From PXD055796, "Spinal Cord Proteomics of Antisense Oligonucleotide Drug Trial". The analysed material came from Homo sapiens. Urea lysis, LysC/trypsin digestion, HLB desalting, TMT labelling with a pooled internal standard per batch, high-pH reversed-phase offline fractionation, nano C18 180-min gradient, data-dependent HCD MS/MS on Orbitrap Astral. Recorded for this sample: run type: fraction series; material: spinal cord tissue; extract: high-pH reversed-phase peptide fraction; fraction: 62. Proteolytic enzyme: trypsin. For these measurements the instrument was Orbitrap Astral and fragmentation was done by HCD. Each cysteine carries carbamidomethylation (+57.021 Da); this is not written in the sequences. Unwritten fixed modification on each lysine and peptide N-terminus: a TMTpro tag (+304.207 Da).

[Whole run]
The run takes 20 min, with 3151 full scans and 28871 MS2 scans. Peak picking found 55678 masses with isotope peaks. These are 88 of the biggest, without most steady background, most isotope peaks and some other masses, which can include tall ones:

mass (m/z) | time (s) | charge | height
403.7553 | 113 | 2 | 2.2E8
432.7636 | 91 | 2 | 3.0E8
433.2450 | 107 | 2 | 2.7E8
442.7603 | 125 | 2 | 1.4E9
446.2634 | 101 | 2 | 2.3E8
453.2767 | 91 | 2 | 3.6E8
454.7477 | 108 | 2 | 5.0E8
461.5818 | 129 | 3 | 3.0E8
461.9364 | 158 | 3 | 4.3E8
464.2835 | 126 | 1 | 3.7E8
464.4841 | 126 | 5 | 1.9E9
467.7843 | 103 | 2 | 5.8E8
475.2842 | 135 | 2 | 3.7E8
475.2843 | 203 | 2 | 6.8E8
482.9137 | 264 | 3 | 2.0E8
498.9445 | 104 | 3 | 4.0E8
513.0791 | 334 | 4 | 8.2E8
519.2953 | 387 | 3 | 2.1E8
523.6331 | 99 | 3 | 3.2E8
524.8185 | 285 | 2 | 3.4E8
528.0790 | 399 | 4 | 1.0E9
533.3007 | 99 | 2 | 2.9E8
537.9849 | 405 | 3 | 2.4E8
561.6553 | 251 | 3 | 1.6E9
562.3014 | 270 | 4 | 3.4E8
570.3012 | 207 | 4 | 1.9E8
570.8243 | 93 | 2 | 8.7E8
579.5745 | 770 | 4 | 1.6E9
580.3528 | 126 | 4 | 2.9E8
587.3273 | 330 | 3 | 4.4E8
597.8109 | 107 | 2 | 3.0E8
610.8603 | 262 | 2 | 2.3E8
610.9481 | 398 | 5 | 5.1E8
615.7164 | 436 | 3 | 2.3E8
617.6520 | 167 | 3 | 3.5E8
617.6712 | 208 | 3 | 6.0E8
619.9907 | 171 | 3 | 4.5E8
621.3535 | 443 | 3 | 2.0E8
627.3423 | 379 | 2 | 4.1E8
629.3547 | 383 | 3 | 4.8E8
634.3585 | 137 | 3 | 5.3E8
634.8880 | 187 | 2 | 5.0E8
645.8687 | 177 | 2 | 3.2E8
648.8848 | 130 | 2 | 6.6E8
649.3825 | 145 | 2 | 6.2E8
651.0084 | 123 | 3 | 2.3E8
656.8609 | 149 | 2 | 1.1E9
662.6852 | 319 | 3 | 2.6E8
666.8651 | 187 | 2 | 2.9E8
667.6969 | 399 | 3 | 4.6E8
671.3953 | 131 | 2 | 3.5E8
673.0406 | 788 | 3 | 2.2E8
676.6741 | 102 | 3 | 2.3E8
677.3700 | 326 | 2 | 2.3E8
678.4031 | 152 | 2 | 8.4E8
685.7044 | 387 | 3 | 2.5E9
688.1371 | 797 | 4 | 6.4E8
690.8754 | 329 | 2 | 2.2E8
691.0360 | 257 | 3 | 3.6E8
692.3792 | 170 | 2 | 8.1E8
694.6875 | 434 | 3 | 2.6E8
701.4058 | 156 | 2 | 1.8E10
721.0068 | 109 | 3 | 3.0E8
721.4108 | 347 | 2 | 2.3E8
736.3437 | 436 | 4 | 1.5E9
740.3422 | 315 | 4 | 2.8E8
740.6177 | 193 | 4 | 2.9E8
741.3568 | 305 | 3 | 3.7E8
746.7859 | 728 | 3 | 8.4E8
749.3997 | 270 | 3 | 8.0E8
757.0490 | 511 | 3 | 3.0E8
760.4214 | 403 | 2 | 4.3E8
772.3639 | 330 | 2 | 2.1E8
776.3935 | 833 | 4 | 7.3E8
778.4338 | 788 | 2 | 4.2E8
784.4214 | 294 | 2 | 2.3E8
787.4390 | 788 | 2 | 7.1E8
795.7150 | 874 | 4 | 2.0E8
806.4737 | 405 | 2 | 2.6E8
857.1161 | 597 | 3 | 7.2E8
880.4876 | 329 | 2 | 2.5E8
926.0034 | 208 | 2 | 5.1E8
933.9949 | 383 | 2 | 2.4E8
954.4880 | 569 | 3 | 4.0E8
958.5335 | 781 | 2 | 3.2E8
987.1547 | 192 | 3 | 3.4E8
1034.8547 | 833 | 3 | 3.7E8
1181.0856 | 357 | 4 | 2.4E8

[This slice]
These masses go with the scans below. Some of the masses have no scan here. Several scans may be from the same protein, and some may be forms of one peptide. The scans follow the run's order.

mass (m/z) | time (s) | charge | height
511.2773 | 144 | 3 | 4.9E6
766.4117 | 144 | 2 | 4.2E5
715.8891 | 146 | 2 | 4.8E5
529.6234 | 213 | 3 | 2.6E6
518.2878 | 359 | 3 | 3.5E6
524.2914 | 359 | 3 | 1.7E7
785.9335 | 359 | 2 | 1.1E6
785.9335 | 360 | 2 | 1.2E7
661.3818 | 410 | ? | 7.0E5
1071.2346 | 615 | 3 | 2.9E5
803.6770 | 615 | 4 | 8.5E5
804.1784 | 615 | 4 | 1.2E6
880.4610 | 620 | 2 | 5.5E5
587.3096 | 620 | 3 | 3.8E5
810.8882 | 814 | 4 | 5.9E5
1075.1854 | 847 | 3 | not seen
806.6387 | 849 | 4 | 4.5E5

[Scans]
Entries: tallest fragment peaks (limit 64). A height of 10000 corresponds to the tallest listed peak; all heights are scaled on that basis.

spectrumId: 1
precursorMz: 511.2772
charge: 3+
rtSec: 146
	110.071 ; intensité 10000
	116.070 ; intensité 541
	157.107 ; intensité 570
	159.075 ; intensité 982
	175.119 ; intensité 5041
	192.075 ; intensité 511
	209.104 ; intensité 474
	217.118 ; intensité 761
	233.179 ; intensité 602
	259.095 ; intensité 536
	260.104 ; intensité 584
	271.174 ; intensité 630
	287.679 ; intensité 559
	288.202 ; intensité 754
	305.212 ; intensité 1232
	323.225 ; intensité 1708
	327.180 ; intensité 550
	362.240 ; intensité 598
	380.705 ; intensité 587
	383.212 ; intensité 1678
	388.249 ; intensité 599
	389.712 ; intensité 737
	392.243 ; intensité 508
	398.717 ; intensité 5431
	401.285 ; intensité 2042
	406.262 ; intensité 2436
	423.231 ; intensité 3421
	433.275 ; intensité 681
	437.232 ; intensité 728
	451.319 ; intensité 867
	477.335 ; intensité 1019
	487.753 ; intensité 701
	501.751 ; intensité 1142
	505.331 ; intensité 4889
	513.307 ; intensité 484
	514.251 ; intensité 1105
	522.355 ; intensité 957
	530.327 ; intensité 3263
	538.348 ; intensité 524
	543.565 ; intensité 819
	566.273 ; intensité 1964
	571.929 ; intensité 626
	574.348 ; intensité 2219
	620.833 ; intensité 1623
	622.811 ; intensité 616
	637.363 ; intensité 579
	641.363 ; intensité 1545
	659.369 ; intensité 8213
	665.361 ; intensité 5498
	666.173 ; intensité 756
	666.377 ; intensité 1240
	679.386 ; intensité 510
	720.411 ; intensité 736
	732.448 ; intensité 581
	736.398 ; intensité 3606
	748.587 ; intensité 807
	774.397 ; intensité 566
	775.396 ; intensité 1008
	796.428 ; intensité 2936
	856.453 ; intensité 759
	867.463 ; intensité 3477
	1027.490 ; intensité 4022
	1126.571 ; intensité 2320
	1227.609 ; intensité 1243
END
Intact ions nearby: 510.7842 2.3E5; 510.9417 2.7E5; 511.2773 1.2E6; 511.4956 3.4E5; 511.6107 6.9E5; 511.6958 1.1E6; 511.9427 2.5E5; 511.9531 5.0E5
Assignment: TVCAHEELLR - 99%
From: Microfibrillar-associated protein 2 (MFAP2, P55001)
Assignments:
- 175.119: y1
- 288.202: y2
- 401.285: y3
- 530.327: y4
- 659.369: y5
- 796.428: y6
- 398.717: y6++
- 867.463: y7
- 1027.490: y8
- 514.251: y8++
- 1126.571: y9
- 406.262: b1
- 505.331: b2
- 665.361: b3
- 736.398: b4
- 437.232: b5++
- 501.751: b6++
- 566.273: b7++
- 622.811: b8++
- 157.107: y1-H2O
- 271.174: y2-NH3
- 513.307: y4-NH3
- 641.363: y5-H2O
- 389.712: y6-H2O++
- 477.335: a2
- 637.363: a3
- 209.104: int(AH)
- 260.104: int(VC)
- 110.071: immonium H
- 305.212: intact tag

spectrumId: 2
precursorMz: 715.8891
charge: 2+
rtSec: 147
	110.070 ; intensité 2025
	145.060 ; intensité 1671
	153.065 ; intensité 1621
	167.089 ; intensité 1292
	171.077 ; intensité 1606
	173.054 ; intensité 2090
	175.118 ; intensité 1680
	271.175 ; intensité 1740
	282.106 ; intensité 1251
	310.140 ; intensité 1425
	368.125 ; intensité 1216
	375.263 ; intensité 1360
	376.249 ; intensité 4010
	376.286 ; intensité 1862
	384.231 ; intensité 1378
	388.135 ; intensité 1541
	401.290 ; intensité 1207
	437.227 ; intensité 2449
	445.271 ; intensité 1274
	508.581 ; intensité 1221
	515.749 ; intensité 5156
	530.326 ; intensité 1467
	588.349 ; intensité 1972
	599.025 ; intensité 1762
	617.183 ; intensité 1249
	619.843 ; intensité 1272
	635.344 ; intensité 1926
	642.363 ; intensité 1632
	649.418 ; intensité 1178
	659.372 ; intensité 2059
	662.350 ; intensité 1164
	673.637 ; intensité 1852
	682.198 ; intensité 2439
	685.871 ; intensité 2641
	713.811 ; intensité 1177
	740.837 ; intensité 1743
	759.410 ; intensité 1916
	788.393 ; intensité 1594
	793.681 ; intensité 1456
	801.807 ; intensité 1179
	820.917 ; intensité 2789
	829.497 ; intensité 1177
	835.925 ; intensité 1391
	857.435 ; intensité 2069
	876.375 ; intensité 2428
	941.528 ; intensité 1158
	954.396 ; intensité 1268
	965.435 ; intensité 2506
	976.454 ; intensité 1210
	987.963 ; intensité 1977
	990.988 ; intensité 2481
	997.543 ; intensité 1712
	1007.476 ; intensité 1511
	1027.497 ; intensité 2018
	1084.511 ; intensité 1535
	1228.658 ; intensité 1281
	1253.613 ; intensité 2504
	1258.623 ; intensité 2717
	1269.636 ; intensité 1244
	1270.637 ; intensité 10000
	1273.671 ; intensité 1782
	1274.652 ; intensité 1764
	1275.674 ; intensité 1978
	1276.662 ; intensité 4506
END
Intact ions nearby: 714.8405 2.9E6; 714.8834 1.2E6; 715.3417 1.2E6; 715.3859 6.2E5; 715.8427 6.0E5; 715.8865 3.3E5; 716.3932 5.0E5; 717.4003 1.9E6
Relative to scan 1, the neutral mass is about 101.05 Da lighter. The peaks in common include that scan's y1, y3, y4, y5 and y8. Moved by the same mass, divided by the ion's charge: scan 1's b4 to 635.344 (b3 here), b7++ to 515.749 (b6++ here).
Assignment: VCAHEELLR - 99%
From: Microfibrillar-associated protein 2 (MFAP2, P55001)
Assignments:
- 175.118: y1
- 401.290: y3
- 530.326: y4
- 659.372: y5
- 1027.497: y8
- 635.344: b3
- 515.749: b6++
- 271.175: y2-NH3
- 376.286: a1
- 110.070: immonium H

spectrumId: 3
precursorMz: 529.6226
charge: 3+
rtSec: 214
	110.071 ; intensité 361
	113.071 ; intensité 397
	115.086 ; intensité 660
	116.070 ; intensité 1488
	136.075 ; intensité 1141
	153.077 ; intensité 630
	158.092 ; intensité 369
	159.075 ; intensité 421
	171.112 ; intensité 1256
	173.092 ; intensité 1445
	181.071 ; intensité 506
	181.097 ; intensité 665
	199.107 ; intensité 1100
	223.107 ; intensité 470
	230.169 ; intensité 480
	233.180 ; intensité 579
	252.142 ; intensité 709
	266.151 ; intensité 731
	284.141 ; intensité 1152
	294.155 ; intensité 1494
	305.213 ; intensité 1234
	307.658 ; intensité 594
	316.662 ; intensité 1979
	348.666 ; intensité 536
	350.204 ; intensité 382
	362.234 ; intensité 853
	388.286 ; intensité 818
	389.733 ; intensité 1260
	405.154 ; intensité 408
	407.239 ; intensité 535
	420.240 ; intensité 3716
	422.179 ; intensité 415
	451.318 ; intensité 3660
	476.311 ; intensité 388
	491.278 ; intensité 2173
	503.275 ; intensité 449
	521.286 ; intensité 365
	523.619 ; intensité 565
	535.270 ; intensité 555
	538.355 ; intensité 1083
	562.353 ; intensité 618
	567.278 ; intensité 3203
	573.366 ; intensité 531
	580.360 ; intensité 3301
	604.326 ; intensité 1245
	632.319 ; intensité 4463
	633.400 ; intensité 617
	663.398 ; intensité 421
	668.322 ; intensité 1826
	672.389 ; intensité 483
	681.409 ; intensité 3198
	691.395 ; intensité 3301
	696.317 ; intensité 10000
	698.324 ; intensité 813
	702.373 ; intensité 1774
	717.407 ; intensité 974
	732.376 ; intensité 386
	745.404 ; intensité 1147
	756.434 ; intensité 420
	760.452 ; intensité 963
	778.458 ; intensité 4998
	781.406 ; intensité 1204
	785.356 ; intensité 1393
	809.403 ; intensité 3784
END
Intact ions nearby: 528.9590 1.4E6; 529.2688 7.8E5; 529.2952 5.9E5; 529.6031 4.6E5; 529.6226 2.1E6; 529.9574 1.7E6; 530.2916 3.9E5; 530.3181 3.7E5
Assignment: DM[Oxidation]ELPTEK - 99%
From: Microtubule-associated protein 4 (MAP4, P27816)
Assignments:
- 451.318: y1
- 580.360: y2
- 681.409: y3
- 778.458: y4
- 389.733: y4++
- 420.240: b1
- 567.278: b2
- 696.317: b3
- 809.403: b4
- 562.353: y2-H2O
- 663.398: y3-H2O
- 760.452: y4-H2O
- 503.275: b2-CH4SO
- 632.319: b3-CH4SO
- 745.404: b4-CH4SO
- 668.322: a3
- 781.406: a4
- 523.619: precursor-H2O+++
- 171.112: int(PT-CO)
- 181.097: int(PT-H2O)
- 199.107: int(PT)
- 305.213: intact tag

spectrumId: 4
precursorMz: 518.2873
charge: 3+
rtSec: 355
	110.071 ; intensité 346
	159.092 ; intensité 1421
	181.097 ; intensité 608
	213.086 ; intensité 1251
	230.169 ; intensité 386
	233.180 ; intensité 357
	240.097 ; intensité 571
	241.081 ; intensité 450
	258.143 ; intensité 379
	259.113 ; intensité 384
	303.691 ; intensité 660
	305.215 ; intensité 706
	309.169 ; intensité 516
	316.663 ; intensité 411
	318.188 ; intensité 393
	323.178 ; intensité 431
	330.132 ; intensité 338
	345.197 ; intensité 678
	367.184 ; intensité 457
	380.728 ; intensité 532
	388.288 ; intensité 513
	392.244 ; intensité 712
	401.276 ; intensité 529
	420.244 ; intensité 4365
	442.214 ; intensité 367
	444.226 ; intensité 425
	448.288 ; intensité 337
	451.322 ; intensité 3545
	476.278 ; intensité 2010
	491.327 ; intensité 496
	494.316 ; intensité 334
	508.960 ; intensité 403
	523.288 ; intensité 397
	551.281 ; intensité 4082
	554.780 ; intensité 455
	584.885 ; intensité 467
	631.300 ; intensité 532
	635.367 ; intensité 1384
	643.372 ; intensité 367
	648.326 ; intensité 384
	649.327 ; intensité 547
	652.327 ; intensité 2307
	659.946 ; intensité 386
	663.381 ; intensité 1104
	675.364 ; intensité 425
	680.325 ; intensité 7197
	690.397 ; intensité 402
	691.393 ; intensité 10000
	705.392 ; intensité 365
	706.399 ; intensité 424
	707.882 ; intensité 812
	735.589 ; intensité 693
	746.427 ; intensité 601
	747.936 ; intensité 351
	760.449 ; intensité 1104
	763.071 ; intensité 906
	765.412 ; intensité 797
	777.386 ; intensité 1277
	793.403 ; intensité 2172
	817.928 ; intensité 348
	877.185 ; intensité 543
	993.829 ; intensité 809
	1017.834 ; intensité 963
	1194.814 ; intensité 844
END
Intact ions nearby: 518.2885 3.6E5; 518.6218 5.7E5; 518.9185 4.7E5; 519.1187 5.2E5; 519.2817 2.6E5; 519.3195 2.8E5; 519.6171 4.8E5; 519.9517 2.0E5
Assignment: DMELPT[Dehydrated]EK - 60% / DMELPTE[Dehydrated]K - 30%
From: Microtubule-associated protein 4 (MAP4, P27816)
Assignments (best match):
- 451.322: y1
- 760.449: y4
- 380.728: y4++
- 420.244: b1
- 551.281: b2
- 680.325: b3
- 793.403: b4
- 392.244: a1
- 523.288: a2
- 652.327: a3
- 765.412: a4
- 305.215: intact tag

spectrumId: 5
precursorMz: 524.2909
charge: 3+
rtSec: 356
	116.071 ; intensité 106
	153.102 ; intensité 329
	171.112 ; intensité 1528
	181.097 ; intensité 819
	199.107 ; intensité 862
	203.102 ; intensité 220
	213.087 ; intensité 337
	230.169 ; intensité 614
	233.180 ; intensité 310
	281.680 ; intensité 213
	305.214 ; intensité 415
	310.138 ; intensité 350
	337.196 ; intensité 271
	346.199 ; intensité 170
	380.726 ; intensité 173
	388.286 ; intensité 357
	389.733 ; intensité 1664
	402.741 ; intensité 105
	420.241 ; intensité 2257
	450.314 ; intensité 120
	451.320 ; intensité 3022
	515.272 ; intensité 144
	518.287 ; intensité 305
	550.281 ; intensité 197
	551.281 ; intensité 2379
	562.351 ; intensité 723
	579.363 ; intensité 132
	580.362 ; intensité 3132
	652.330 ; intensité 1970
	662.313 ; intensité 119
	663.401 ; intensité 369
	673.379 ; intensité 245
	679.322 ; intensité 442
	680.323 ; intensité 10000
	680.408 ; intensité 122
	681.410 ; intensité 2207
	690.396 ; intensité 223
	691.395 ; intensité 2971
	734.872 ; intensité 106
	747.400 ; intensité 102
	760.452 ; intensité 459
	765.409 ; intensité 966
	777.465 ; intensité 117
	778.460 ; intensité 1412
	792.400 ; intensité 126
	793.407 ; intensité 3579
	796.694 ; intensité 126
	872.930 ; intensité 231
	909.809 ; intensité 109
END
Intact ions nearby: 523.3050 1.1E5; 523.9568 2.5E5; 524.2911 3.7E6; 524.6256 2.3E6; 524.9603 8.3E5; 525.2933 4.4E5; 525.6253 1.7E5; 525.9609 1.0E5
Against scan 3, this peptide measures about 16.00 Da lighter. Recurring here: scan 3's b1, y1, y2, y3, y4 and y4++. Shifted by that mass: that scan's b2 to 551.281, b3 to 680.323, b4 to 793.407.
Assignment: DMELPTEK - 99%
From: Microtubule-associated protein 4 (MAP4, P27816)
Assignments:
- 451.320: y1
- 580.362: y2
- 681.410: y3
- 778.460: y4
- 389.733: y4++
- 420.241: b1
- 551.281: b2
- 680.323: b3
- 793.407: b4
- 562.351: y2-H2O
- 281.680: y2-H2O++
- 663.401: y3-H2O
- 760.452: y4-H2O
- 380.726: y4-H2O++
- 662.313: b3-H2O
- 652.330: a3
- 765.409: a4
- 518.287: precursor-H2O+++
- 171.112: int(PT-CO)
- 181.097: int(PT-H2O)
- 199.107: int(PT)
- 305.214: intact tag

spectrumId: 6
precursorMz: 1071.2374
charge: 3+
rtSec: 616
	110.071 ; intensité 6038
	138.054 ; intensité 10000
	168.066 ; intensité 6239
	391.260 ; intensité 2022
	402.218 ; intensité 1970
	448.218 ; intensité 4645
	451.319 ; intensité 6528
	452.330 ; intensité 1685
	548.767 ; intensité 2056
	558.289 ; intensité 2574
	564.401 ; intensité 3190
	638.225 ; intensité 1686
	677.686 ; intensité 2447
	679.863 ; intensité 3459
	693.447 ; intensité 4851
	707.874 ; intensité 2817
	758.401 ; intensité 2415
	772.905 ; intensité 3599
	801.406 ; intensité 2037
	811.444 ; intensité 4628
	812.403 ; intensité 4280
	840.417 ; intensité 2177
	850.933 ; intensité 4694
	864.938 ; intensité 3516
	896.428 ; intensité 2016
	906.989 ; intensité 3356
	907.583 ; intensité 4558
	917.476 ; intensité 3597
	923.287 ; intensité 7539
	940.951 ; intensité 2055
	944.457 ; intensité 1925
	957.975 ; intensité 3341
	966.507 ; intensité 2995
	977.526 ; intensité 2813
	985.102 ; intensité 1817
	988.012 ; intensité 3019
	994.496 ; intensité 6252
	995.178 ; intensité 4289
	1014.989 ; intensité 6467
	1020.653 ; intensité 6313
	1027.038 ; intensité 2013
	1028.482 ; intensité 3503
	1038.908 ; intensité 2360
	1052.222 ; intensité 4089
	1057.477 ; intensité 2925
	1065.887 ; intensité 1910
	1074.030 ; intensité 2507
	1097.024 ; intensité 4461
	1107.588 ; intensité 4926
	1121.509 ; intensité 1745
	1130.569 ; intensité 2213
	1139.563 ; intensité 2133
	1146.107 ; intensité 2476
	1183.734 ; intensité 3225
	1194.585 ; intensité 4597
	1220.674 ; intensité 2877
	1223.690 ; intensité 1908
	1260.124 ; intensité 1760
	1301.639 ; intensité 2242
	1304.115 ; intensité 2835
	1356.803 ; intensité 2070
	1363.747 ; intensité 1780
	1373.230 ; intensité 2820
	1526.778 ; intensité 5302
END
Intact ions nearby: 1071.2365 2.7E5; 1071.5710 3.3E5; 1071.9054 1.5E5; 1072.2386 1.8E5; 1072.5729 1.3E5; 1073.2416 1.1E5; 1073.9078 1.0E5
Assignment: TSESEGVILHGEGQQGDYITLELK - 90%
From: Contactin-associated protein-like 2 (CNTNAP2, Q9UHC6)
Assignments:
- 451.319: y1
- 564.401: y2
- 693.447: y3
- 907.583: y5
- 1020.653: y6
- 1183.734: y7
- 994.496: b7
- 1107.588: b8
- 1220.674: b9
- 707.874: b11++
- 864.938: b14++
- 1014.989: b17++
- 1260.124: b21++
- 988.012: y15-NH3++
- 1194.585: b20-H2O++
- 966.507: a7
- 110.071: immonium H

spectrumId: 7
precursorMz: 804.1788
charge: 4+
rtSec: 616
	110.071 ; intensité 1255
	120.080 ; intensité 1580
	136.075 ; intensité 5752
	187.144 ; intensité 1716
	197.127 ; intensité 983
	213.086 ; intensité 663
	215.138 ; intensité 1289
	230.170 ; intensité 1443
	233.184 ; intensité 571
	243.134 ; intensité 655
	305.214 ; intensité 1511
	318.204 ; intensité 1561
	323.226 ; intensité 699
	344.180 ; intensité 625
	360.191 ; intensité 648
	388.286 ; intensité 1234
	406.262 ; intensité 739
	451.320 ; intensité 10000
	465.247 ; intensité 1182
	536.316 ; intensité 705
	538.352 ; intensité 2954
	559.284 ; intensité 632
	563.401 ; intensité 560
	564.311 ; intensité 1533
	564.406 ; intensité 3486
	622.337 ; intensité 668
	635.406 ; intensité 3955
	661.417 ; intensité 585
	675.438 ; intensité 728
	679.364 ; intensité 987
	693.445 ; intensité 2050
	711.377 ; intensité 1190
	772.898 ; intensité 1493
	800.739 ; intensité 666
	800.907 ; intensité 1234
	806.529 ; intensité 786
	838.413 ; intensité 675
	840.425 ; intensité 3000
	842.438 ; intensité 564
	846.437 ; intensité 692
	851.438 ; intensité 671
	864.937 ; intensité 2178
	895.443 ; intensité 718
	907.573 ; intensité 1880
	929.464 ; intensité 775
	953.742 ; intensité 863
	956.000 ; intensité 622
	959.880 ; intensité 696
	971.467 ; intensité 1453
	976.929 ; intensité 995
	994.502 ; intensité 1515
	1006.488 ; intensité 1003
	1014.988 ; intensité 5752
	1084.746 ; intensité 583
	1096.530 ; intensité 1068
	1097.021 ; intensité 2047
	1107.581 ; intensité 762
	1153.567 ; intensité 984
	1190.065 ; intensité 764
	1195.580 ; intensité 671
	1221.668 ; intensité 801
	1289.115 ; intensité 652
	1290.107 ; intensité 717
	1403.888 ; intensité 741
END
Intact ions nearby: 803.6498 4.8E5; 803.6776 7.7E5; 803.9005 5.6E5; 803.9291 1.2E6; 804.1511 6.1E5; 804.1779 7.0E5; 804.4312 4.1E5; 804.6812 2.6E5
Assignment: TSESEGVILHGEGQQGDYITLELK as its M+2 isotope - 99%
From: Contactin-associated protein-like 2 (CNTNAP2, Q9UHC6)
Assignments:
- 451.320: y1
- 564.406: y2
- 693.445: y3
- 806.529: y4
- 907.573: y5
- 406.262: b1
- 622.337: b3
- 838.413: b5
- 895.443: b6
- 994.502: b7
- 1107.581: b8
- 679.364: b10++
- 800.907: b13++
- 864.937: b14++
- 1014.988: b17++
- 1096.530: b18++
- 675.438: y3-H2O
- 1006.488: b17-NH3++
- 187.144: int(IT-CO)
- 197.127: int(IT-H2O)
- 215.138: int(IT)
- 243.134: int(LE)
- 344.180: int(TLE)
- 110.071: immonium H
- 136.075: immonium Y
- 305.214: intact tag

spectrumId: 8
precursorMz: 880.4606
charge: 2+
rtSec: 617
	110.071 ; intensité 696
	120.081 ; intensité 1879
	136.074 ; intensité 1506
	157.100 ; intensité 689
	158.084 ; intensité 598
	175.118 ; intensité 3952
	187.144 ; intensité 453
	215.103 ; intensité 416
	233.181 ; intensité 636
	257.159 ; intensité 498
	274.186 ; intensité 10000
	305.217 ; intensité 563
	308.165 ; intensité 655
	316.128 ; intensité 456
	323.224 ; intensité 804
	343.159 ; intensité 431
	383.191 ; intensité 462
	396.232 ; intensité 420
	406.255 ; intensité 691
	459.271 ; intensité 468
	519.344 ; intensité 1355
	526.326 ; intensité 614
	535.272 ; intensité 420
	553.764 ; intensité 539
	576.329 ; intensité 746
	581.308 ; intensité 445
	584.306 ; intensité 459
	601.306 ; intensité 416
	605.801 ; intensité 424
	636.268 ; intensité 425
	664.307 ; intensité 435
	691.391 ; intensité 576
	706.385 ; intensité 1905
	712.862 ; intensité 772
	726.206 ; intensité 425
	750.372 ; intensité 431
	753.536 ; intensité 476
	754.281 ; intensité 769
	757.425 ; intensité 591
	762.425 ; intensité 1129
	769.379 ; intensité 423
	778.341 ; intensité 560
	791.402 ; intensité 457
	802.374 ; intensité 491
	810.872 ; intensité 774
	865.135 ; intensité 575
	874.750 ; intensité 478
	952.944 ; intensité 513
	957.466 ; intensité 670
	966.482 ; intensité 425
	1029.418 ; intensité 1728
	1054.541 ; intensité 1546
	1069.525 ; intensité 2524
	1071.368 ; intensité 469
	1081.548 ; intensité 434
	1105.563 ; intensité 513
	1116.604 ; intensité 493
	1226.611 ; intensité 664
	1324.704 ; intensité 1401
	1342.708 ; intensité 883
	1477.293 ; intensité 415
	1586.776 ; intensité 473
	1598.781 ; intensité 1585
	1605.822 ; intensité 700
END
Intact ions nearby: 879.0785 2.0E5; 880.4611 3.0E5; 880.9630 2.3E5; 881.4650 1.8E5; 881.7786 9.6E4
Assignment: TLGDAYEFAVDVR - 99%
From: Heat shock protein beta-7 (HSPB7, Q9UBY9)
Assignments:
- 175.118: y1
- 274.186: y2
- 706.385: y6
- 1069.525: y9
- 535.272: y9++
- 519.344: b2
- 691.391: b4
- 762.425: b5
- 1054.541: b7
- 257.159: y2-NH3
- 215.103: int(VD)
- 120.081: immonium F
- 136.074: immonium Y

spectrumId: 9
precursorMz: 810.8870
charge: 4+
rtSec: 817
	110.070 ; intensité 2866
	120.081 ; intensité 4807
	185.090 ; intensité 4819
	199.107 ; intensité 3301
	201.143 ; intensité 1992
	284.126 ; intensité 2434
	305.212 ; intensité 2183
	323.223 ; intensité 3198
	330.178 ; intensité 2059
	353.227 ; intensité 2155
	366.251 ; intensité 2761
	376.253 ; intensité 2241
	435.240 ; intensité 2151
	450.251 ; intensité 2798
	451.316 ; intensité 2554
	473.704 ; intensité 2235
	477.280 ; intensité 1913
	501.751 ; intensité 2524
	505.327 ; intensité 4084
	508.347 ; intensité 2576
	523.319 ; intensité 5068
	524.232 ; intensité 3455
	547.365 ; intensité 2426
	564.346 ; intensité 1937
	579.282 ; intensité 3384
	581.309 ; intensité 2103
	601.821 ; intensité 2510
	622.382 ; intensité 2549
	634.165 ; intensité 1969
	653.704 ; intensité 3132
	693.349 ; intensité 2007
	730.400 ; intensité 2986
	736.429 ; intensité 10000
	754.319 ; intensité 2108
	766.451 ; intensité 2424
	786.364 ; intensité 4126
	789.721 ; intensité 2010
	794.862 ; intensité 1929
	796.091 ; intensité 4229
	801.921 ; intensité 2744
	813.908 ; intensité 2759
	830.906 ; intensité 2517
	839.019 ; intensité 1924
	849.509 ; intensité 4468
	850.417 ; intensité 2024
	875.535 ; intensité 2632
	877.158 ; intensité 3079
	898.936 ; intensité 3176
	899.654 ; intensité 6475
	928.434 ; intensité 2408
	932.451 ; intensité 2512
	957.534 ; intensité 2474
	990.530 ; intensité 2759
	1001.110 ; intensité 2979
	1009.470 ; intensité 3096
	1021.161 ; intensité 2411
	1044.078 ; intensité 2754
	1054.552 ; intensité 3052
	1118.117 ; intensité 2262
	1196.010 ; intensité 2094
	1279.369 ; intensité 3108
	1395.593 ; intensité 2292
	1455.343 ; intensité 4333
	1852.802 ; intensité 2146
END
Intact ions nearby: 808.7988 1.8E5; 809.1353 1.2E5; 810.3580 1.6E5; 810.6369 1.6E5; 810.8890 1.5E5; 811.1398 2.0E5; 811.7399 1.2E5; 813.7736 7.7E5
Assignment: AFVNLPTENELTFNAEEYSDISEM[Oxidation]R as its M+1 isotope - 40%
From: Nck-associated protein 1 (NCKAP1, Q9Y2A7), if the peptide is right
Assignments:
- 1196.010: y20++
- 376.253: b1
- 523.319: b2
- 622.382: b3
- 736.429: b4
- 849.509: b5
- 1395.593: y12-CH4SO
- 120.081: immonium F
- 305.212: intact tag

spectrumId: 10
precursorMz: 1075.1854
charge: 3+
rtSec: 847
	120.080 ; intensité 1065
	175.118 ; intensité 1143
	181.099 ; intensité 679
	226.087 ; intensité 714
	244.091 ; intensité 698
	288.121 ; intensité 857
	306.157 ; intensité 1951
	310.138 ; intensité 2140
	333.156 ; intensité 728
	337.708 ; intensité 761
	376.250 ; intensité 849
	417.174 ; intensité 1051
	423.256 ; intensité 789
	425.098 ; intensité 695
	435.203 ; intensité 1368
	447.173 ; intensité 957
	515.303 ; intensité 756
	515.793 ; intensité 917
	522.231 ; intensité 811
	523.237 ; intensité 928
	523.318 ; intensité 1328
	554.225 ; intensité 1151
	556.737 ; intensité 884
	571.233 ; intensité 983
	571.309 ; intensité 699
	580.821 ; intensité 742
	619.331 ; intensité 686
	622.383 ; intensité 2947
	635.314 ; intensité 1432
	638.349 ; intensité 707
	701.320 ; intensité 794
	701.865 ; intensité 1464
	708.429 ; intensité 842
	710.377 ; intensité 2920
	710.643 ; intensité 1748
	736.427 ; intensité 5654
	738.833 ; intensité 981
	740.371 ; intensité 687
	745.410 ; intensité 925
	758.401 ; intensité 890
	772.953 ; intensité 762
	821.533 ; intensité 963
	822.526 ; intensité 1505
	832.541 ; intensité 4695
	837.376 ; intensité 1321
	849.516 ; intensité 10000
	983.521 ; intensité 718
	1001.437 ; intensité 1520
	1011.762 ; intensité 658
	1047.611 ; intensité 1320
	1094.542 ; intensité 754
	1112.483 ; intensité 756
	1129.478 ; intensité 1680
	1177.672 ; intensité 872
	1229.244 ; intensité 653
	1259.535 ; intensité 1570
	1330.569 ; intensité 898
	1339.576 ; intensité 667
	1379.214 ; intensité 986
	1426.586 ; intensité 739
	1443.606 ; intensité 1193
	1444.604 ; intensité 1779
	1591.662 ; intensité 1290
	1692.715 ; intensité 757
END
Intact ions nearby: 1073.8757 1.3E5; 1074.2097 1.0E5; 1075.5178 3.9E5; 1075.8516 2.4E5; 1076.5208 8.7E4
Assignment: AFVNLPTENELTFNAEEYSDISEMR - 99%
From: Nck-associated protein 1 (NCKAP1, Q9Y2A7)
Assignments:
- 175.118: y1
- 306.157: y2
- 435.203: y3
- 522.231: y4
- 635.314: y5
- 837.376: y7
- 1129.478: y9
- 1443.606: y12
- 376.250: b1
- 523.318: b2
- 622.383: b3
- 736.427: b4
- 849.516: b5
- 1047.611: b7
- 1426.586: y12-NH3
- 708.429: a4
- 244.091: int(EN)
- 333.156: int(FNA)
- 571.233: int(PTENE)
- 120.080: immonium F
- 1444.604: y12 isotope

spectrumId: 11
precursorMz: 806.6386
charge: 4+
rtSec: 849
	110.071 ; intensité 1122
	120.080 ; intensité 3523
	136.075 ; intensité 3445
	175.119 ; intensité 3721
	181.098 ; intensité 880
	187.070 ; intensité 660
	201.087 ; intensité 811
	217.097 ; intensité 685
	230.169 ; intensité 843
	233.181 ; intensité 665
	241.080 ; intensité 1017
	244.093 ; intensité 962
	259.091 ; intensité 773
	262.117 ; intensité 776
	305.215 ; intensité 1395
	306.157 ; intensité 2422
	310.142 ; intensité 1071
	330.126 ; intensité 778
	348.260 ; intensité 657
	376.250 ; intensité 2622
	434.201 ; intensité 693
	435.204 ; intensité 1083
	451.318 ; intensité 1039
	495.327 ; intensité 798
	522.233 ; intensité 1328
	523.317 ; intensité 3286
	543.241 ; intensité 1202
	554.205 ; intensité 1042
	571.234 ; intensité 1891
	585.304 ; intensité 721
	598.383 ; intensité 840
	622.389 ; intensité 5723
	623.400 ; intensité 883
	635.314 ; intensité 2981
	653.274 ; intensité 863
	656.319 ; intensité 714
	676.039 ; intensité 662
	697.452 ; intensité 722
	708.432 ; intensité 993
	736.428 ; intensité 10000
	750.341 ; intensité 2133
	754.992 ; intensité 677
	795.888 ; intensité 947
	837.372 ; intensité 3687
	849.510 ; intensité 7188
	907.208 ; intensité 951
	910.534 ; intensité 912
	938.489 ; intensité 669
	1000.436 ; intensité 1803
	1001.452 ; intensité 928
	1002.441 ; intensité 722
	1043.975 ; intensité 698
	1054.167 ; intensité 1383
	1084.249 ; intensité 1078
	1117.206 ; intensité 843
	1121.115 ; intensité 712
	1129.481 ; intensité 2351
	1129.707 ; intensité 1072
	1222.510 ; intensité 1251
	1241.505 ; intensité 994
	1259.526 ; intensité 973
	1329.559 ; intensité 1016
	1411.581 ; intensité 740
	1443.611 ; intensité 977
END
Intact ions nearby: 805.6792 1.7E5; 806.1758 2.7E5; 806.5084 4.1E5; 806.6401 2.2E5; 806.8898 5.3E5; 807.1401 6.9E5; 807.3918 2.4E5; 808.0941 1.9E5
The same neutral mass as scan 10, in a different charge state and at about the same time. The peaks in common include that scan's y1, y2, y3, y4, y5, y7, y9 and y12.
Assignment: AFVNLPTENELTFNAEEYSDISEMR - 99%
From: Nck-associated protein 1 (NCKAP1, Q9Y2A7)
Assignments:
- 175.119: y1
- 306.157: y2
- 435.204: y3
- 522.233: y4
- 635.314: y5
- 750.341: y6
- 837.372: y7
- 1000.436: y8
- 1129.481: y9
- 1329.559: y11
- 1443.611: y12
- 376.250: b1
- 523.317: b2
- 622.389: b3
- 736.428: b4
- 849.510: b5
- 1241.505: y10-NH3
- 348.260: a1
- 495.327: a2
- 708.432: a4
- 201.087: int(AE)
- 241.080: int(EE-H2O)
- 244.093: int(EN)
- 259.091: int(EE)
- 262.117: int(FN)
- 330.126: int(AEE)
- 434.201: int(TFNA)
- 571.234: int(PTENE)
- 120.080: immonium F
- 136.075: immonium Y
- 305.215: intact tag

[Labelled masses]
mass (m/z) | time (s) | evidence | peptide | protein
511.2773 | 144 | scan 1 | TVCAHEELLR | MFAP2
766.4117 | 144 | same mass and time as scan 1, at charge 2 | TVCAHEELLR | MFAP2
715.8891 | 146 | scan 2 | VCAHEELLR | MFAP2
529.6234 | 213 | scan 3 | DM[Oxidation]ELPTEK | MAP4
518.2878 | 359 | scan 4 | DMELPT[Dehydrated]EK (site uncertain) | MAP4
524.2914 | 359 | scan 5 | DMELPTEK | MAP4
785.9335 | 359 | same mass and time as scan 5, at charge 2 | DMELPTEK | MAP4
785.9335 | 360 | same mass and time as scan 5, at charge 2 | DMELPTEK | MAP4
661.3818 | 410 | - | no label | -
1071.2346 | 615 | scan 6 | TSESEGVILHGEGQQGDYITLELK | CNTNAP2
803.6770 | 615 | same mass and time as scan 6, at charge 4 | TSESEGVILHGEGQQGDYITLELK | CNTNAP2
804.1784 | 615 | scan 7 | TSESEGVILHGEGQQGDYITLELK as its M+2 isotope | CNTNAP2
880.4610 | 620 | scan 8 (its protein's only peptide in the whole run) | TLGDAYEFAVDVR | HSPB7 (rests on one peptide)
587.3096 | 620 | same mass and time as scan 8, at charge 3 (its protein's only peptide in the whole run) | TLGDAYEFAVDVR | HSPB7 (rests on one peptide)
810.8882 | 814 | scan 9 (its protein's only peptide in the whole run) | AFVNLPTENELTFNAEEYSDISEM[Oxidation]R as its M+1 isotope (only a guess) | NCKAP1, if the peptide is right (rests on one peptide)
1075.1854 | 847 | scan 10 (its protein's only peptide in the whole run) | AFVNLPTENELTFNAEEYSDISEMR | NCKAP1 (rests on one peptide)
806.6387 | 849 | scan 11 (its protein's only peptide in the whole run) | AFVNLPTENELTFNAEEYSDISEMR | NCKAP1 (rests on one peptide)

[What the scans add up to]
- Scans 1 and 2: 2 peptides of Microfibrillar-associated protein 2 (MFAP2, P55001). These scans cover residues 140-149 of its 183 residues.